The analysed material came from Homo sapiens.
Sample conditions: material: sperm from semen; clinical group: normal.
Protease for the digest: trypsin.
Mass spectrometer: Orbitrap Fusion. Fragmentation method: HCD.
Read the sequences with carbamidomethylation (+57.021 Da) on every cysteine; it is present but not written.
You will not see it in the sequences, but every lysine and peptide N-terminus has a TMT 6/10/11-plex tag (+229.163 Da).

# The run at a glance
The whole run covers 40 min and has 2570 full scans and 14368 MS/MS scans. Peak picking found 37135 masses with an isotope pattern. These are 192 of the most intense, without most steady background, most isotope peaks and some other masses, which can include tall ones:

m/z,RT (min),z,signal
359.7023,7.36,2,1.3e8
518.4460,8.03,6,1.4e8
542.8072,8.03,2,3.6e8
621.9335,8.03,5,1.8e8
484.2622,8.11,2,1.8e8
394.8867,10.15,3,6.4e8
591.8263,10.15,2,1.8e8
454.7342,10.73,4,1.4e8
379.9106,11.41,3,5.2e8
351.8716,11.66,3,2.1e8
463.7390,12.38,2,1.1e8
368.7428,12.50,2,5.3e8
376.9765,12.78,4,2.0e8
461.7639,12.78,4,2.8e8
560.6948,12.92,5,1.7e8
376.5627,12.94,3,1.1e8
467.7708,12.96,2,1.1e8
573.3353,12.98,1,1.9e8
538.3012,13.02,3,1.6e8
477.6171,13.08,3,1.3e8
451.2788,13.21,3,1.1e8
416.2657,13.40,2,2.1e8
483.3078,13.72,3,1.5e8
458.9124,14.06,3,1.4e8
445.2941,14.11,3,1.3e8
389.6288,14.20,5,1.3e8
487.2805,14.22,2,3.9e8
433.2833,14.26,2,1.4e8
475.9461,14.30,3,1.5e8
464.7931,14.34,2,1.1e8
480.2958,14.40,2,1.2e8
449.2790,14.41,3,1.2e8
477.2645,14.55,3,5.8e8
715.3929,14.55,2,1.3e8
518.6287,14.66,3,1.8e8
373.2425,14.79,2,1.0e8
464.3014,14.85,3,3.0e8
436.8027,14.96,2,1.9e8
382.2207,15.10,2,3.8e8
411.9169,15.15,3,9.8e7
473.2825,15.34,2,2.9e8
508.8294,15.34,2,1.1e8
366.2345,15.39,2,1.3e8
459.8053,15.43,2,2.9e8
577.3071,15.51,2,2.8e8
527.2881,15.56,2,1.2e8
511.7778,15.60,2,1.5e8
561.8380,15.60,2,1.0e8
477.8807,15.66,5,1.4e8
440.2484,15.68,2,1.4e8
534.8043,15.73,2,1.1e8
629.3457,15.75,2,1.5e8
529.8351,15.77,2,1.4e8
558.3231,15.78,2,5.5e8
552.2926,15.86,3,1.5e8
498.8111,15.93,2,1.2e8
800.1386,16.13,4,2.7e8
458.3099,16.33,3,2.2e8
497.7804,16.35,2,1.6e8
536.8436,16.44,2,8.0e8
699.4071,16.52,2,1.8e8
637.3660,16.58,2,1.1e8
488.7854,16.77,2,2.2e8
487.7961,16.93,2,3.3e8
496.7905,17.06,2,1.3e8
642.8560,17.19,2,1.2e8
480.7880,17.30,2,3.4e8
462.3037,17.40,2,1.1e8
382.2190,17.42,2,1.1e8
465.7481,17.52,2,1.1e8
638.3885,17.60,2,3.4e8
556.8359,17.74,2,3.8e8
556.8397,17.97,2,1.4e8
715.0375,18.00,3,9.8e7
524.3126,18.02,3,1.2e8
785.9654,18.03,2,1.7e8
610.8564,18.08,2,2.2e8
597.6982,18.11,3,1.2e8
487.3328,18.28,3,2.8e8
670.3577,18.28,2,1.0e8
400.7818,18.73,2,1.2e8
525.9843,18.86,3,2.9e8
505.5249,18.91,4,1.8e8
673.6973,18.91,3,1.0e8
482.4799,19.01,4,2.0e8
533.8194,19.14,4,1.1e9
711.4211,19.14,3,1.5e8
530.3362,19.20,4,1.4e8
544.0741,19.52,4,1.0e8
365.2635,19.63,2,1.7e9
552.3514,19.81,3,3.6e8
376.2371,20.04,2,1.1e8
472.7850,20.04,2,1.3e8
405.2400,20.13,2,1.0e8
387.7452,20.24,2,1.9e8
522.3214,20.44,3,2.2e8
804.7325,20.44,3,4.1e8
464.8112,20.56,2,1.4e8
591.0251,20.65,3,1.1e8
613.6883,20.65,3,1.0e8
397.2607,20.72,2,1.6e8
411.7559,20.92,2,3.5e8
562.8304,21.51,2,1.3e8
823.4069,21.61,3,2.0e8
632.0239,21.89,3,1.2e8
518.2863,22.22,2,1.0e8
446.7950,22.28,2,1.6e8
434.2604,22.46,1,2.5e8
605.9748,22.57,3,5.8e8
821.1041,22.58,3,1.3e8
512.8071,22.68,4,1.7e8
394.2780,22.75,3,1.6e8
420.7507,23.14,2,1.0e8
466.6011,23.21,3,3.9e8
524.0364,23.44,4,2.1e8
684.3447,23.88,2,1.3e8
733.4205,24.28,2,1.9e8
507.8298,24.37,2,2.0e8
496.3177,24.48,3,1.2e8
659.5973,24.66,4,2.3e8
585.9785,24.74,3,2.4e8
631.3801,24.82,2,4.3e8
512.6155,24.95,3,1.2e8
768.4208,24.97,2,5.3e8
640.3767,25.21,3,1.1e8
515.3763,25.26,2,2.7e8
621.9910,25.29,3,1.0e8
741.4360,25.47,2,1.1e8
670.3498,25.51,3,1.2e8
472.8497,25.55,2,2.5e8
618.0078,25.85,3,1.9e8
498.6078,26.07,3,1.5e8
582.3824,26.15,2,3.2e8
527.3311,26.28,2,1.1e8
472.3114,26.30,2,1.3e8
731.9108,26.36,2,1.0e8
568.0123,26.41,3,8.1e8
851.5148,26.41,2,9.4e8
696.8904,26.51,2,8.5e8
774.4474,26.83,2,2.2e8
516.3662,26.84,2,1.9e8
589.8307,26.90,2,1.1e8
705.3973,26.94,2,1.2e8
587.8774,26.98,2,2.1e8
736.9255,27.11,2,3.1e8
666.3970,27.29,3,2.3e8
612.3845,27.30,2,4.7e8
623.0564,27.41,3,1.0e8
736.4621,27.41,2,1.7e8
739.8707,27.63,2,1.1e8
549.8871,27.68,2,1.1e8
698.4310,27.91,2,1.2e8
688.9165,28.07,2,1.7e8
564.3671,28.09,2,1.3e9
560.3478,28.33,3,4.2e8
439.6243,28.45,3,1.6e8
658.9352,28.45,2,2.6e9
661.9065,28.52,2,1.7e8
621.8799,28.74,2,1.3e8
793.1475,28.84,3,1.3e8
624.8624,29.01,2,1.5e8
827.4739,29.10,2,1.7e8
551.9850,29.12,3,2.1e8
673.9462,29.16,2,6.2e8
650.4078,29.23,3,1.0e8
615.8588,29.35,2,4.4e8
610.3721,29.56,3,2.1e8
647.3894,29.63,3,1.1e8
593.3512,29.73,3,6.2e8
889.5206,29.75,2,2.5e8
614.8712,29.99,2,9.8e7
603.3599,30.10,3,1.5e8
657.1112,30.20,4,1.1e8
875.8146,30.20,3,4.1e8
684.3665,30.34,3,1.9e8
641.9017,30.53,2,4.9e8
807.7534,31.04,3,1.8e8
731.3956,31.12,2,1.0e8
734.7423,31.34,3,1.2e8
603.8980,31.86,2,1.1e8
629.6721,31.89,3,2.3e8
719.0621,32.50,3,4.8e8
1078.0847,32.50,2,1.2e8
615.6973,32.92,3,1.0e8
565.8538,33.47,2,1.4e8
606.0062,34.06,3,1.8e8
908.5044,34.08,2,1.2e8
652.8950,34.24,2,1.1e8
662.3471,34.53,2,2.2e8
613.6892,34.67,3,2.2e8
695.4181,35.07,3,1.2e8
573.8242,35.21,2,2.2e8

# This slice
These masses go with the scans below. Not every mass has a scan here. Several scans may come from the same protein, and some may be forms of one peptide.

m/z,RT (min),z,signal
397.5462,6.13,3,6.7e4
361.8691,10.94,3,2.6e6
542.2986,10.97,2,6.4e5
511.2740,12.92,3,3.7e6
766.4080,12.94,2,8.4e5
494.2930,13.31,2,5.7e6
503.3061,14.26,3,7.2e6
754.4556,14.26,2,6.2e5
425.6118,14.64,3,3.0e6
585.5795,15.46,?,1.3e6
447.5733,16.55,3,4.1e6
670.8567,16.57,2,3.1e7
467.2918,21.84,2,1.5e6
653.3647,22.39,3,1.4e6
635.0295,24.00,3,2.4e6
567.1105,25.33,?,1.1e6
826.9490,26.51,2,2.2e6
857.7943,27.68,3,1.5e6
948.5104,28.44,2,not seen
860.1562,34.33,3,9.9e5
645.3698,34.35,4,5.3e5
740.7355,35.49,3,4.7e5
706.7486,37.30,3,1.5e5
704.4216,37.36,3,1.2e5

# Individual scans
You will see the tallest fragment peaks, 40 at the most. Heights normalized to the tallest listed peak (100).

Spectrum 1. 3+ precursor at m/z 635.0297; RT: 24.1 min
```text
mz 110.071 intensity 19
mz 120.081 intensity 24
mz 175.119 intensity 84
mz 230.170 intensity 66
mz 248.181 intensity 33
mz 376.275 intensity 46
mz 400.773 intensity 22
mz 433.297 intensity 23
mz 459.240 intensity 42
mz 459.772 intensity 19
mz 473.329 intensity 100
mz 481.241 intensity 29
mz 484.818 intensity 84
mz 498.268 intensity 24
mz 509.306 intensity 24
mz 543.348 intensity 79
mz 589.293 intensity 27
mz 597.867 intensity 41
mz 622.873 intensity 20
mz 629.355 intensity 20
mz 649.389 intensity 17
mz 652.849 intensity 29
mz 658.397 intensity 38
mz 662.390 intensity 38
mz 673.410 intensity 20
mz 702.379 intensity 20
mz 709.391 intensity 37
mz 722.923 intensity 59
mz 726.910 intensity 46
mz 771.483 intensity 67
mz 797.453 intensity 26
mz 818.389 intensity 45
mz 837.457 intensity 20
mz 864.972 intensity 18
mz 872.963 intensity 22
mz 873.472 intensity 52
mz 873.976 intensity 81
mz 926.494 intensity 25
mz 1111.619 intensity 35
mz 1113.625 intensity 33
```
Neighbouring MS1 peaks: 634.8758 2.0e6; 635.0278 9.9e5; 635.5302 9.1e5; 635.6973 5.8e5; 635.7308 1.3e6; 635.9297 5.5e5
Peak assignments: 175.119 (y_1), 543.348 (y_7++), 649.389 (y_9++), 722.923 (y_10++), 459.240 (b_2), 818.389 (b_5), 652.849 (b_7++), 709.391 (b_8++), 629.355 (precursor-NH3+++), 120.081 (immonium F), 230.170 (cleaved tag)
Possible sequences:
1. NDFPDEKIPTLR - 99%
Protein: Glycerophosphodiester phosphodiesterase 1 (GDE1, Q9NZC3)

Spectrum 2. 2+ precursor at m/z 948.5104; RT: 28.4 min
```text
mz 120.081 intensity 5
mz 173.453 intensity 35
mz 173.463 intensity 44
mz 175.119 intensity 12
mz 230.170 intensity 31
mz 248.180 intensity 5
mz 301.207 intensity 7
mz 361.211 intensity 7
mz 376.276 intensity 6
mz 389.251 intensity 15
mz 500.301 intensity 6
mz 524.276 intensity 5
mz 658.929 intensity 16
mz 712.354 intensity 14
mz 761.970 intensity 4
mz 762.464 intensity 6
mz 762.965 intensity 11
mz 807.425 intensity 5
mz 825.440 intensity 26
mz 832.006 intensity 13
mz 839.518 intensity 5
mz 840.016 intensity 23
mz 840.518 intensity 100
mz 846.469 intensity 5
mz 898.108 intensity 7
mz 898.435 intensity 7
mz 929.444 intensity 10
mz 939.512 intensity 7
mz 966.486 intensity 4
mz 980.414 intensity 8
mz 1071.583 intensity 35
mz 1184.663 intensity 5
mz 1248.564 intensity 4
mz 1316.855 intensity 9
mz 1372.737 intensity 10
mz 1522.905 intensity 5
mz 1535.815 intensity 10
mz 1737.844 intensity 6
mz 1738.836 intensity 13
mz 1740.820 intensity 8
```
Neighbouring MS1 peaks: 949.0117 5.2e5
Peak assignments: 175.119 (y_1), 389.251 (y_3), 846.469 (y_8), 1071.583 (y_10), 1184.663 (y_11), 1372.737 (y_13), 1535.815 (y_14), 361.211 (b_1), 524.276 (b_2), 712.354 (b_4), 825.440 (b_5), 807.425 (b_5-H2O), 939.512 (precursor-H2O++), 230.170 (cleaved tag)
Possible sequences:
1. MYSTIPQASALDLTR - 99%
Protein: Importin-13 (IPO13, O94829)

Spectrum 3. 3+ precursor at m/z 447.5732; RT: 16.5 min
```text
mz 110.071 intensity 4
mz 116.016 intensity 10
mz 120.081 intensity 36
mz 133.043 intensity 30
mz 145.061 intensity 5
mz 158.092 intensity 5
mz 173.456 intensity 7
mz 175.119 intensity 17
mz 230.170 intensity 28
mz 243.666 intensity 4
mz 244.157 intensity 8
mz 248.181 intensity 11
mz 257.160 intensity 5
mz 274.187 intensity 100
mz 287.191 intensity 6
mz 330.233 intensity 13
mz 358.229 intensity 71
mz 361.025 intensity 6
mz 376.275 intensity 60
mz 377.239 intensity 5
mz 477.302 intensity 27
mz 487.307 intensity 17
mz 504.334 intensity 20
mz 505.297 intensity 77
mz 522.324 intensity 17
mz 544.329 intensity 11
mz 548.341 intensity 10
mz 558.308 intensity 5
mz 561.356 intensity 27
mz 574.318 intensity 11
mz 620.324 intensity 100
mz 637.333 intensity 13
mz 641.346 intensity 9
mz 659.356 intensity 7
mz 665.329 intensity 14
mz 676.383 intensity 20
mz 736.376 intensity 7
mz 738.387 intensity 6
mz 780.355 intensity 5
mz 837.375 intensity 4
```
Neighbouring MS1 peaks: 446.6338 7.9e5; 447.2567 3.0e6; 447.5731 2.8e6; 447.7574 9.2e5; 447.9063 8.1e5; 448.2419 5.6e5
Peak assignments: 376.275 (y_1), 504.334 (y_2), 561.356 (y_3), 676.383 (y_4), 287.191 (b_1), 358.229 (b_2), 505.297 (b_3), 665.329 (b_4), 780.355 (b_5), 837.375 (b_6), 487.307 (y_2-NH3), 244.157 (y_2-NH3++), 544.329 (y_3-NH3), 659.356 (y_4-NH3), 330.233 (a_2), 477.302 (a_3), 637.333 (a_4), 120.081 (immonium F), 133.043 (immonium C(cam)), 230.170 (cleaved tag)
Possible sequences:
1. GAFCN[+0.9840]GQK - 99%
Protein: Inositol monophosphatase 1 (IMPA1, P29218)

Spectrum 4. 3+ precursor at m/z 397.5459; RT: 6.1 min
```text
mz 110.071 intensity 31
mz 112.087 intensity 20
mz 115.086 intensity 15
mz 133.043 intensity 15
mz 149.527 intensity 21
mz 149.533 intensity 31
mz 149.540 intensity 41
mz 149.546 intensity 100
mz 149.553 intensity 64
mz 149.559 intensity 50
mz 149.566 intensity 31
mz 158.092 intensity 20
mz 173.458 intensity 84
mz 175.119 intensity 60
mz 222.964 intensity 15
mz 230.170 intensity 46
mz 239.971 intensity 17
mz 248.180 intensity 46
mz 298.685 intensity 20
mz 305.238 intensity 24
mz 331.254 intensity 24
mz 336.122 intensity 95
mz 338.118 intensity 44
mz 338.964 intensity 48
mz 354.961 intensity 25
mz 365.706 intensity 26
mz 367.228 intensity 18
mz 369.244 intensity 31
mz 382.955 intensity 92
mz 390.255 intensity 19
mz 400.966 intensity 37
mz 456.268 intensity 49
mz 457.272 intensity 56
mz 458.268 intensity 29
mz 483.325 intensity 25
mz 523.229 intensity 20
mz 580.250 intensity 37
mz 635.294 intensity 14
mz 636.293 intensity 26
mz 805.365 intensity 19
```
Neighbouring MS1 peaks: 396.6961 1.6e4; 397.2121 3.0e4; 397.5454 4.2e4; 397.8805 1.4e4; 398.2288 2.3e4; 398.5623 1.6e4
Peak assignments: 175.119 (y_1), 523.229 (y_4), 580.250 (y_5), 805.365 (y_7), 483.325 (b_2), 158.092 (y_1-NH3), 112.087 (immonium R-NH3), 133.043 (immonium C(cam)), 230.170 (cleaved tag)
Possible sequences:
1. RPQGSTCR - 90%
Protein: Complement C2 (C2, P06681)

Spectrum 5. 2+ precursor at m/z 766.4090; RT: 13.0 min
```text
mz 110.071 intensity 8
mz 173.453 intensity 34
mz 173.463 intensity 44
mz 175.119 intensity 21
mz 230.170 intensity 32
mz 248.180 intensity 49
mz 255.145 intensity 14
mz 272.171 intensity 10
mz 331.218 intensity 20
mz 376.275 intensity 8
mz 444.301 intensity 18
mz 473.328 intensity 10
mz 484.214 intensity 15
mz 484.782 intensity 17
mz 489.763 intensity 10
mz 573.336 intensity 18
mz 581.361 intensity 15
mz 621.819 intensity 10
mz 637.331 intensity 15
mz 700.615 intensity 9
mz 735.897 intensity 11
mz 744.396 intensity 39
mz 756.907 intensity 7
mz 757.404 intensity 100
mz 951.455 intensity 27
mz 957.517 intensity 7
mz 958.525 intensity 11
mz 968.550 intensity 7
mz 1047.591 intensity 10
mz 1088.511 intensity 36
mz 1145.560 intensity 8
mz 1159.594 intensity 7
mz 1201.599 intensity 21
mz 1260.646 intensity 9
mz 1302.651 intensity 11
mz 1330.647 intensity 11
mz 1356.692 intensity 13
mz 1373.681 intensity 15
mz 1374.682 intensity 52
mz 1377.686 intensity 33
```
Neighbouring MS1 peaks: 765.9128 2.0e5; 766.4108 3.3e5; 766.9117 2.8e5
Peak assignments: 175.119 (y_1), 272.171 (y_2), 637.331 (y_5), 951.455 (y_8), 1088.511 (y_9), 1201.599 (y_10), 331.218 (b_1), 444.301 (b_2), 581.361 (b_3), 1159.594 (b_8), 1260.646 (b_9), 255.145 (y_2-NH3), 489.763 (b_7-H2O++), 621.819 (b_9-H2O++), 757.404 (precursor-H2O++), 110.071 (immonium H), 230.170 (cleaved tag)
Possible sequences:
1. TLHGQETYTPR - 99%
Protein: Protein misato homolog 1 (MSTO1, Q9BUK6)

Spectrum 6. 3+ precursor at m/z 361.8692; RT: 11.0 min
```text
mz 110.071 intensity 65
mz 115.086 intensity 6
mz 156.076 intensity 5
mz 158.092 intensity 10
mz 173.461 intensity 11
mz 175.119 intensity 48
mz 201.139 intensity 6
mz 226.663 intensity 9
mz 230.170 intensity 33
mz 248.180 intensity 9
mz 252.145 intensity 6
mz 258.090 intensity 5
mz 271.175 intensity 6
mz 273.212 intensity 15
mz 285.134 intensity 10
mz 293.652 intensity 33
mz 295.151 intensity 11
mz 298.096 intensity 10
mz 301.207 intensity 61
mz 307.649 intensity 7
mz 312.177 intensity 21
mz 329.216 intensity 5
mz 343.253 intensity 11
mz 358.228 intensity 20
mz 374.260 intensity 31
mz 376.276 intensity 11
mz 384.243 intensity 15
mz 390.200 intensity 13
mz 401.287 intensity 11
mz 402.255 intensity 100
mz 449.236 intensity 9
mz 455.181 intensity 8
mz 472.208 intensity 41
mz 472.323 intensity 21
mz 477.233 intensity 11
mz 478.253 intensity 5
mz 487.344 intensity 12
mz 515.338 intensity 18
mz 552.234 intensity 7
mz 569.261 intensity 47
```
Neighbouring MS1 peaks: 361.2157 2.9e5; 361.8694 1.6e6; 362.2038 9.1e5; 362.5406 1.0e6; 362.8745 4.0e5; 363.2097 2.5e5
Peak assignments: 175.119 (y_1), 312.177 (y_2), 472.208 (y_3), 569.261 (y_4), 285.134 (y_4++), 301.207 (b_1), 402.255 (b_2), 515.338 (b_3), 158.092 (y_1-NH3), 295.151 (y_2-NH3), 455.181 (y_3-NH3), 552.234 (y_4-NH3), 384.243 (b_2-H2O), 273.212 (a_1), 374.260 (a_2), 487.344 (a_3), 258.090 (internal-PC), 298.096 (internal-CH), 110.071 (immonium H), 230.170 (cleaved tag)
Possible sequences:
1. ATLPCHR - 99%
Protein: Cilia- and flagella-associated protein 65 (CFAP65, Q6ZU64)

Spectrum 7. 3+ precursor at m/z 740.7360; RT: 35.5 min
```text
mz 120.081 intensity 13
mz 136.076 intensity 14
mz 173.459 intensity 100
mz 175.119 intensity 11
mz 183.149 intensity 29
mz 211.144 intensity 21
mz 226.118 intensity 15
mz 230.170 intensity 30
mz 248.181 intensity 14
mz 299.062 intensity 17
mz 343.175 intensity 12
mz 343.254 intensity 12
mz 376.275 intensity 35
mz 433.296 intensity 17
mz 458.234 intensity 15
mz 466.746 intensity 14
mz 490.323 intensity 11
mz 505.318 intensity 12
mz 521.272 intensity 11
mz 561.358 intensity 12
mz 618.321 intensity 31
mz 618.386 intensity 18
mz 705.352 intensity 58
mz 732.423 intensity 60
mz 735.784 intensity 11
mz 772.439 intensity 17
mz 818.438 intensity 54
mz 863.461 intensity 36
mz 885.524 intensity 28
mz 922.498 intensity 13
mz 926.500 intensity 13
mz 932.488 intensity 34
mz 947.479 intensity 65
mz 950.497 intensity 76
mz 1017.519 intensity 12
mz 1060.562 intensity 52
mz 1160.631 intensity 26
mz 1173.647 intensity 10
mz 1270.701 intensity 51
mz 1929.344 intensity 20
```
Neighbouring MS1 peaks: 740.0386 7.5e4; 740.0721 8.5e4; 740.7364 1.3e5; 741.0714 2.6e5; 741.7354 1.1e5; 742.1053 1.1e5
Peak assignments: 175.119 (y_1), 618.321 (y_5), 705.352 (y_6), 818.438 (y_7), 947.479 (y_8), 1060.562 (y_9), 1173.647 (y_10), 1270.701 (y_11), 343.254 (b_1), 490.323 (b_2), 618.386 (b_3), 732.423 (b_4), 863.461 (b_5), 950.497 (b_6), 1160.631 (b_8), 932.488 (b_6-H2O), 922.498 (a_6), 183.149 (internal-PL-CO), 211.144 (internal-PL), 120.081 (immonium F), 230.170 (cleaved tag)
Possible sequences:
1. IFQNMSPLLELSSENLR - 99%
Protein: Importin-11 (IPO11, Q9UI26)

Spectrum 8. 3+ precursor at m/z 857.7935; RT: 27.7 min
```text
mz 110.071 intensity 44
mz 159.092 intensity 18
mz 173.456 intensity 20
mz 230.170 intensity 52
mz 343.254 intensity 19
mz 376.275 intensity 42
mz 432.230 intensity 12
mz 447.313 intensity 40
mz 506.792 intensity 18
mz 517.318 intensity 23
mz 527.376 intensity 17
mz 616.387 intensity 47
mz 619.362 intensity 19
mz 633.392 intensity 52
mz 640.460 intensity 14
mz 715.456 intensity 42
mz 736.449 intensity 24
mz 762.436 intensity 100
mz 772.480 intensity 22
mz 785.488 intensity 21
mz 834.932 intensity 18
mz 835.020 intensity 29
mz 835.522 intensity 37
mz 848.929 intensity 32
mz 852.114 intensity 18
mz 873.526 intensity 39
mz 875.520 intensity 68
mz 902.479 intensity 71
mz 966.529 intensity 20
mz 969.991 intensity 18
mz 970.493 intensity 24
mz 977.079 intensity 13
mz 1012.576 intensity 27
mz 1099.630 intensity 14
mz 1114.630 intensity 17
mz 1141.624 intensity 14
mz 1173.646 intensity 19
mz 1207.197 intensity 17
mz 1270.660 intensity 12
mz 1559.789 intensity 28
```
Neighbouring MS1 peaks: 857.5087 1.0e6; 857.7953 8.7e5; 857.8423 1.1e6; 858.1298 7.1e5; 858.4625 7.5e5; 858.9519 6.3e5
Peak assignments: 376.275 (y_1), 447.313 (y_2), 633.392 (y_3), 762.436 (y_4), 875.520 (y_5), 1012.576 (y_6), 506.792 (y_6++), 1141.624 (y_7), 1270.660 (y_8), 517.318 (b_3), 616.387 (b_4), 715.456 (b_5), 772.480 (b_6), 873.526 (b_7), 1173.646 (b_9), 1559.789 (b_12), 848.929 (b_13++), 969.991 (b_15++), 852.114 (precursor-NH3+++), 110.071 (immonium H), 159.092 (immonium W), 230.170 (cleaved tag), 970.493 (b_15++ M+1)
Possible sequences:
1. TSVVVGTWNQEEHIEWAK - 99%
Protein: Endoplasmic reticulum lectin 1 (ERLEC1, Q96DZ1)

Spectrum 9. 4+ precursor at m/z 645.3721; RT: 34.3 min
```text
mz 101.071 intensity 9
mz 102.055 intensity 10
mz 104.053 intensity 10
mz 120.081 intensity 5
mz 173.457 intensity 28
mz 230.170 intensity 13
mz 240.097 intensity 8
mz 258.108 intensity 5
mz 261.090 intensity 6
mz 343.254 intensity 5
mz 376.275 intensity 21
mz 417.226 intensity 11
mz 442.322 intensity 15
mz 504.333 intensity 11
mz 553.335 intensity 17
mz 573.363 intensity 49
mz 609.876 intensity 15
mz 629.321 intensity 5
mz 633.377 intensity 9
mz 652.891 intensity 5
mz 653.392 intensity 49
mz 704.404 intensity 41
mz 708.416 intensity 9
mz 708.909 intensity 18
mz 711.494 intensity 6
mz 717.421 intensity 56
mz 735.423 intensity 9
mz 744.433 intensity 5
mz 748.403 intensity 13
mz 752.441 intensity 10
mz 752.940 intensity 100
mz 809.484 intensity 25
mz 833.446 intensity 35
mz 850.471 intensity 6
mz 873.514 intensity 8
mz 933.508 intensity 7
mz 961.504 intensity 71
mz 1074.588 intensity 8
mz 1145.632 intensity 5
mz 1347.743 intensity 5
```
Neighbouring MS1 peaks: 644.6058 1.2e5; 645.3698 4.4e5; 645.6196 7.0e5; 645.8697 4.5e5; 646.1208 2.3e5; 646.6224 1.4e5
Peak assignments: 376.275 (y_1), 504.333 (y_2), 633.377 (y_3), 748.403 (y_4), 553.335 (y_5++), 609.876 (y_6++), 653.392 (y_7++), 717.421 (y_8++), 752.940 (y_9++), 809.484 (y_10++), 873.514 (y_11++), 343.254 (b_1), 442.322 (b_2), 573.363 (b_3), 704.404 (b_4), 833.446 (b_5), 961.504 (b_6), 1074.588 (b_7), 1145.632 (b_8), 708.416 (y_8-H2O++), 708.909 (y_8-NH3++), 744.433 (y_9-NH3++), 933.508 (a_6), 240.097 (internal-EQ-H2O), 258.108 (internal-EQ), 261.090 (internal-ME), 101.071 (immonium Q), 102.055 (immonium E), 104.053 (immonium M), 230.170 (cleaved tag)
Possible sequences:
1. LVMMEQIAQSLKDEQK - 99%
Protein: Conserved oligomeric Golgi complex subunit 3 (COG3, Q96JB2)

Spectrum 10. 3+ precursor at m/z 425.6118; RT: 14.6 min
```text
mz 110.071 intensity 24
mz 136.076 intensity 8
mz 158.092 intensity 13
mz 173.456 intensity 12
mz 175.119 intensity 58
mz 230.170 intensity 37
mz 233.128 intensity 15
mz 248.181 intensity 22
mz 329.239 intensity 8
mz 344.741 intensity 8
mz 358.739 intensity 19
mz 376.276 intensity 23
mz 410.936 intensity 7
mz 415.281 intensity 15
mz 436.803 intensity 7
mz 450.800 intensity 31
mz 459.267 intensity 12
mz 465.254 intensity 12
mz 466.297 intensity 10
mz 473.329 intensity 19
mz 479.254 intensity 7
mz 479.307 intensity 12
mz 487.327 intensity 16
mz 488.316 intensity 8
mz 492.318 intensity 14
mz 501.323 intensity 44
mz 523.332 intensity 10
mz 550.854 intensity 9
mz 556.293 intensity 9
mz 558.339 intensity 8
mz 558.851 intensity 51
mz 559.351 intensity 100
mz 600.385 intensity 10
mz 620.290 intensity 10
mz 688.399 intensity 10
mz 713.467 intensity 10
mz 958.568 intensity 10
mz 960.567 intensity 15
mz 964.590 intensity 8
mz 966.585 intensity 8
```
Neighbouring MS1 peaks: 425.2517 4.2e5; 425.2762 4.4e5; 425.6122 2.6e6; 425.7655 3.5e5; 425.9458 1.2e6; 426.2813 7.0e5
Peak assignments: 175.119 (y_1), 559.351 (y_5), 688.399 (y_6), 358.739 (b_2++), 415.281 (b_3++), 450.800 (b_4++), 501.323 (b_5++), 550.854 (b_6++), 158.092 (y_1-NH3), 492.318 (b_5-H2O++), 230.170 (cleaved tag)
Possible sequences:
1. KELATVR - 98%
Protein: Large ribosomal subunit protein uL6 (RPL9, P32969)

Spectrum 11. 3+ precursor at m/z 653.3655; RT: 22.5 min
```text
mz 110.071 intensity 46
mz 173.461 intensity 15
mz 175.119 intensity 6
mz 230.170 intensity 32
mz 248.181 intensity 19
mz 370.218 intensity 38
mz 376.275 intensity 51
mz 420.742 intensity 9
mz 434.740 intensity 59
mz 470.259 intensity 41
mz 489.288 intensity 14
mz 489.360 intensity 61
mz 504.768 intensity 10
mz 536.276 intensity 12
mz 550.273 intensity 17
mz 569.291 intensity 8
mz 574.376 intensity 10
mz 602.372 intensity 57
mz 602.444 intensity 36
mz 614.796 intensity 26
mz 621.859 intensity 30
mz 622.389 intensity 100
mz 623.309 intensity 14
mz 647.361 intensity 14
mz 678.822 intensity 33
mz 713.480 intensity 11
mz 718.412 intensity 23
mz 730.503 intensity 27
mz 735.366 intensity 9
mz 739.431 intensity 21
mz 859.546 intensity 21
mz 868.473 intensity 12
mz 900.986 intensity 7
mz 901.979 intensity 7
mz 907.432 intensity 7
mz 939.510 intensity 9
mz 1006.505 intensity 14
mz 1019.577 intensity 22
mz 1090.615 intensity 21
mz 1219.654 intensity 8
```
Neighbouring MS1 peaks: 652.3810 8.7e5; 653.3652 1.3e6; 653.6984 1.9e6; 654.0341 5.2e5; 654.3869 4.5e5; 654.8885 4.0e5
Peak assignments: 376.275 (y_1), 489.360 (y_2), 602.444 (y_3), 730.503 (y_4), 859.546 (y_5), 1019.577 (y_6), 1090.615 (y_7), 1219.654 (y_8), 489.288 (b_3), 602.372 (b_4), 739.431 (b_5), 370.218 (b_5++), 868.473 (b_6), 434.740 (b_6++), 939.510 (b_7), 470.259 (b_7++), 550.273 (b_8++), 614.796 (b_9++), 678.822 (b_10++), 735.366 (b_11++), 713.480 (y_4-NH3), 574.376 (a_4), 647.361 (precursor-H2O+++), 110.071 (immonium H), 230.170 (cleaved tag)
Possible sequences:
1. TGTLHEACEQLLK - 99%
Protein: Conserved oligomeric Golgi complex subunit 3 (COG3, Q96JB2)

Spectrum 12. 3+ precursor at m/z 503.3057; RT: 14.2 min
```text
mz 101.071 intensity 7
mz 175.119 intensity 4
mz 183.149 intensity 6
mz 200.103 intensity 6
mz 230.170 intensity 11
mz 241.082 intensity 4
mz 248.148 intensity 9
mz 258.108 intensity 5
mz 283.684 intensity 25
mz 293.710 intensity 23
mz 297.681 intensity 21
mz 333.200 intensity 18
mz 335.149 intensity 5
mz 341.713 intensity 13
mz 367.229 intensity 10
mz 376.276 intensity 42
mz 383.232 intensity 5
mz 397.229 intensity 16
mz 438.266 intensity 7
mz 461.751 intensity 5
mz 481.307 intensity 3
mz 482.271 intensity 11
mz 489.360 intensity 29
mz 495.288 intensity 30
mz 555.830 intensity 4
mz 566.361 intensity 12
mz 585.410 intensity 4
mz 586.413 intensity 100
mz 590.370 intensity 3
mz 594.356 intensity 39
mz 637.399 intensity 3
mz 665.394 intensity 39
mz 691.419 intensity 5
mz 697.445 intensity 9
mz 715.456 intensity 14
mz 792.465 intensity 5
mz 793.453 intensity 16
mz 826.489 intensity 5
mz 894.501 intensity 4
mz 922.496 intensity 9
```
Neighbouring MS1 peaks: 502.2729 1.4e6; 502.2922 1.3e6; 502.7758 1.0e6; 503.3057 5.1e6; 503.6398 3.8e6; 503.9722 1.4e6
Peak assignments: 376.276 (y_1), 489.360 (y_2), 586.413 (y_3), 293.710 (y_3++), 715.456 (y_4), 367.229 (b_1), 438.266 (b_2), 495.288 (b_3), 248.148 (b_3++), 594.356 (b_4), 297.681 (b_4++), 665.394 (b_5), 333.200 (b_5++), 793.453 (b_6), 397.229 (b_6++), 922.496 (b_7), 461.751 (b_7++), 697.445 (y_4-H2O), 826.489 (y_5-NH3), 566.361 (a_4), 637.399 (a_5), 894.501 (a_7), 200.103 (internal-AQ), 258.108 (internal-QE), 101.071 (immonium Q), 230.170 (cleaved tag)
Possible sequences:
1. HAGVAQEPLK - 99%
Protein: Protein TNT (C16orf82, Q7Z2V1)

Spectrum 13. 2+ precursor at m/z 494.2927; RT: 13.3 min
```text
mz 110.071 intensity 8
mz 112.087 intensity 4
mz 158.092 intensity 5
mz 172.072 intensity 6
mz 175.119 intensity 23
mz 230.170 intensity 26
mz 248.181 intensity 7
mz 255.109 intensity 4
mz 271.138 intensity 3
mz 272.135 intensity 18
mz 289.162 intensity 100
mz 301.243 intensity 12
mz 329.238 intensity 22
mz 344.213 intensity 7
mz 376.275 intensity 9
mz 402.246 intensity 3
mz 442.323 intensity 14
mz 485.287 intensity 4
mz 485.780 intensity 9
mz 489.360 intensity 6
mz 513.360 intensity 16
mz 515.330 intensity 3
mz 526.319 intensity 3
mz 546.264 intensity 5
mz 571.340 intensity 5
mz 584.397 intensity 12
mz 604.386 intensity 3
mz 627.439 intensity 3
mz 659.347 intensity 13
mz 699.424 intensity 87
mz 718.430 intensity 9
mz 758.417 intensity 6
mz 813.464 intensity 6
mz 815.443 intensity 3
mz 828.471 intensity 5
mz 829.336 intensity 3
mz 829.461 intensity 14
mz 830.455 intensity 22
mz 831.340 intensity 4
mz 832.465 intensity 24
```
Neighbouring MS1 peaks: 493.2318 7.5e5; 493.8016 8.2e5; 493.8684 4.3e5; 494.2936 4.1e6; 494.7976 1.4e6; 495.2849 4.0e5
Peak assignments: 175.119 (y_1), 289.162 (y_2), 546.264 (y_5), 659.347 (y_6), 329.238 (b_1), 442.323 (b_2), 513.360 (b_3), 584.397 (b_4), 699.424 (b_5), 813.464 (b_6), 158.092 (y_1-NH3), 272.135 (y_2-NH3), 301.243 (a_1), 485.287 (precursor-H2O++), 485.780 (precursor-NH3++), 112.087 (immonium R-NH3), 230.170 (cleaved tag)
Possible sequences:
1. VIAAN[+0.9840]NR - 99%
Protein: Inositol monophosphatase 1 (IMPA1, P29218)

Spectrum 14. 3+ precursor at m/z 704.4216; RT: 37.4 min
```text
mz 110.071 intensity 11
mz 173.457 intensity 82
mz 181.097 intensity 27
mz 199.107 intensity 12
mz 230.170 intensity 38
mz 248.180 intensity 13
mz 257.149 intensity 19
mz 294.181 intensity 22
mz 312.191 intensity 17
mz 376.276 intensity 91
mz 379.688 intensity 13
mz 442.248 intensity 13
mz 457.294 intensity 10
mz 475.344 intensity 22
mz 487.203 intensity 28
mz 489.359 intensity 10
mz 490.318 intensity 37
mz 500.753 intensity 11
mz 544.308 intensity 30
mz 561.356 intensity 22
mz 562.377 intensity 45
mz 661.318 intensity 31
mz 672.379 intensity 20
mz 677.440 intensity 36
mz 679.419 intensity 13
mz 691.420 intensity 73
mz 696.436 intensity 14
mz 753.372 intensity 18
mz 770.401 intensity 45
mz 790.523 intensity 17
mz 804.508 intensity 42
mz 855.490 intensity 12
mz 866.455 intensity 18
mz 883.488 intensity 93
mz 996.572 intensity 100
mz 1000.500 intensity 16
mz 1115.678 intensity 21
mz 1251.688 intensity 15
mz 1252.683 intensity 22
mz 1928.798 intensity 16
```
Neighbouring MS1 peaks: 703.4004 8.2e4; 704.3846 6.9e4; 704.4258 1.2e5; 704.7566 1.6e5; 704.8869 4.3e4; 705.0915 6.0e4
Peak assignments: 376.276 (y_1), 475.344 (y_2), 562.377 (y_3), 691.420 (y_4), 804.508 (y_5), 1115.678 (y_8), 544.308 (b_2), 770.401 (b_4), 883.488 (b_5), 996.572 (b_6), 753.372 (b_4-NH3), 866.455 (b_5-NH3), 855.490 (a_5), 181.097 (internal-PT-H2O), 199.107 (internal-PT), 294.181 (internal-IPT-H2O), 312.191 (internal-IPT), 230.170 (cleaved tag)
Possible sequences:
1. QWPELIPTLIESVK - 99%
Protein: Importin-11 (IPO11, Q9UI26)

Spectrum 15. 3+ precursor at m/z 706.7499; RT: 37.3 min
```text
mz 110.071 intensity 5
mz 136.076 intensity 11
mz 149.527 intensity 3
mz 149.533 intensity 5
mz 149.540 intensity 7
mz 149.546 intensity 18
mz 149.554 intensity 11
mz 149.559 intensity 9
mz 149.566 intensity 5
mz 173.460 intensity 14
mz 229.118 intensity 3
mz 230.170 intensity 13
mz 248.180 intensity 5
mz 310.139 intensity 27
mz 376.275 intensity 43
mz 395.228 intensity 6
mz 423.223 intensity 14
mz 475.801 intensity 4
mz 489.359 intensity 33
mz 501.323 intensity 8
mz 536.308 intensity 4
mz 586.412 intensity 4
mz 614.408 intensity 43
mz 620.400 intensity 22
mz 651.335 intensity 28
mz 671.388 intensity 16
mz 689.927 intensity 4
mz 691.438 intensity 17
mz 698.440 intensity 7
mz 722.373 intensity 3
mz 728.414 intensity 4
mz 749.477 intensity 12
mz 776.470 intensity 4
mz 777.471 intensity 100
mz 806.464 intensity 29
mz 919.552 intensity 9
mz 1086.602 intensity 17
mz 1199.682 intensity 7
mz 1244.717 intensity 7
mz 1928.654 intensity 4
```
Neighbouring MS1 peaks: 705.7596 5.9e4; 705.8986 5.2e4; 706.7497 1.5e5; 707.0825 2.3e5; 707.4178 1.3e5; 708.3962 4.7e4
Peak assignments: 376.275 (y_1), 489.359 (y_2), 620.400 (y_3), 691.438 (y_4), 806.464 (y_5), 919.552 (y_6), 1244.717 (y_9), 671.388 (y_10++), 501.323 (b_3), 614.408 (b_4), 777.471 (b_5), 1086.602 (b_8), 1199.682 (b_9), 586.412 (a_4), 749.477 (a_5), 229.118 (internal-DI), 310.139 (internal-PPD), 423.223 (internal-PPDI), 536.308 (internal-PPDIL), 651.335 (internal-PPDILD), 136.076 (immonium Y), 230.170 (cleaved tag)
Possible sequences:
1. GLTLYPPDILDAMLK - 99%
Protein: Cilia- and flagella-associated protein 65 (CFAP65, Q6ZU64)

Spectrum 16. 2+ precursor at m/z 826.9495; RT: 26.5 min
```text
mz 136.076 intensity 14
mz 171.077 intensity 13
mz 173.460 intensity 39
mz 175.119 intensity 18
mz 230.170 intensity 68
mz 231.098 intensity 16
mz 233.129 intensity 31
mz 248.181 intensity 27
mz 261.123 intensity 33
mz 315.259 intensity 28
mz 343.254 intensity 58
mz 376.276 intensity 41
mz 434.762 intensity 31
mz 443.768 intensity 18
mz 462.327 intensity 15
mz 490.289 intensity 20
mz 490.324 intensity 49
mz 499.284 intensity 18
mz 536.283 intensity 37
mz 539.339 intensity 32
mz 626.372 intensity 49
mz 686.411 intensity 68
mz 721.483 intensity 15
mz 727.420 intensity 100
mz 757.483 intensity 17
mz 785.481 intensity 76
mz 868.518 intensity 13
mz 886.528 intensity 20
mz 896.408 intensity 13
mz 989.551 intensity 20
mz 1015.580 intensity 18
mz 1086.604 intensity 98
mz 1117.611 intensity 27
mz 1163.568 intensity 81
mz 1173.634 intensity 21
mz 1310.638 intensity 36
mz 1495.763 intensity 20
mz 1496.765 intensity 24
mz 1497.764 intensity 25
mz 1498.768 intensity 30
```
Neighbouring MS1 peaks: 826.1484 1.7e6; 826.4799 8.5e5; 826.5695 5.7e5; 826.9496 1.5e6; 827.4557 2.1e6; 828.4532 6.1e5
Peak assignments: 175.119 (y_1), 536.283 (y_4), 896.408 (y_8), 1163.568 (y_11), 1310.638 (y_12), 343.254 (b_1), 490.324 (b_2), 757.483 (b_5), 1117.611 (b_9), 315.259 (a_1), 462.327 (a_2), 136.076 (immonium Y), 230.170 (cleaved tag)
Possible sequences:
1. LFPAVSSGEPTYR - 90%
Protein: Cilia- and flagella-associated protein 65 (CFAP65, Q6ZU64)

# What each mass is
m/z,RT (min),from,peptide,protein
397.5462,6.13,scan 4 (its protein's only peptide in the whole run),RPQGSTCR,C2 (rests on one peptide)
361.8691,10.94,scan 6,ATLPCHR,CFAP65
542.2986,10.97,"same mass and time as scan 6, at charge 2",ATLPCHR,CFAP65
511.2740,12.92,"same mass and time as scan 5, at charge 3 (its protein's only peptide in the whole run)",TLHGQETYTPR,MSTO1 (rests on one peptide)
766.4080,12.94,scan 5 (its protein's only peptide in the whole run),TLHGQETYTPR,MSTO1 (rests on one peptide)
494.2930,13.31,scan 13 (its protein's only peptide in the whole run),VIAAN[+0.9840]NR,IMPA1 (rests on one peptide)
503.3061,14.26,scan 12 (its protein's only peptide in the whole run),HAGVAQEPLK,C16orf82 (rests on one peptide)
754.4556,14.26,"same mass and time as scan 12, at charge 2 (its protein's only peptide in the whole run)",HAGVAQEPLK,C16orf82 (rests on one peptide)
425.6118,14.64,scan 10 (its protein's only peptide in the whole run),KELATVR,RPL9 (rests on one peptide)
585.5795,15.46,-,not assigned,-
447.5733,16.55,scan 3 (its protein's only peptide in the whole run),GAFCN[+0.9840]GQK,IMPA1 (rests on one peptide)
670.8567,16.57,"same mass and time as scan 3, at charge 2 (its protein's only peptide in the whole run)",GAFCN[+0.9840]GQK,IMPA1 (rests on one peptide)
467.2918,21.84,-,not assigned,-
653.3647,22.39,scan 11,TGTLHEACEQLLK,COG3
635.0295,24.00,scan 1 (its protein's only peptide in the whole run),NDFPDEKIPTLR,GDE1 (rests on one peptide)
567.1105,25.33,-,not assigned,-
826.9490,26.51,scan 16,LFPAVSSGEPTYR,CFAP65
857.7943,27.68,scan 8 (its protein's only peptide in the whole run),TSVVVGTWNQEEHIEWAK,ERLEC1 (rests on one peptide)
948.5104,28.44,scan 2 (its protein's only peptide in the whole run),MYSTIPQASALDLTR,IPO13 (rests on one peptide)
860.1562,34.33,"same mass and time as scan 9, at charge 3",LVMMEQIAQSLKDEQK,COG3
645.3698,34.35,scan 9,LVMMEQIAQSLKDEQK,COG3
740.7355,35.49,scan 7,IFQNMSPLLELSSENLR,IPO11
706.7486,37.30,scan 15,GLTLYPPDILDAMLK,CFAP65
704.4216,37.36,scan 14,QWPELIPTLIESVK,IPO11

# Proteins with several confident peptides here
- Scans 3 and 13: 2 peptides of Inositol monophosphatase 1 (IMPA1, P29218). These scans cover residues 138-145 and 250-256 of its 277 residues.
- Scans 6, 15 and 16: 3 peptides of Cilia- and flagella-associated protein 65 (CFAP65, Q6ZU64). These scans cover residues 237-243, 586-600 and 784-796 of its 1925 residues.
- Scans 7 and 14: 2 peptides of Importin-11 (IPO11, Q9UI26). These scans cover residues 124-137 and 688-704 of its 975 residues.
- Scans 9 and 11: 2 peptides of Conserved oligomeric Golgi complex subunit 3 (COG3, Q96JB2). These scans cover residues 169-181 and 492-507 of its 828 residues.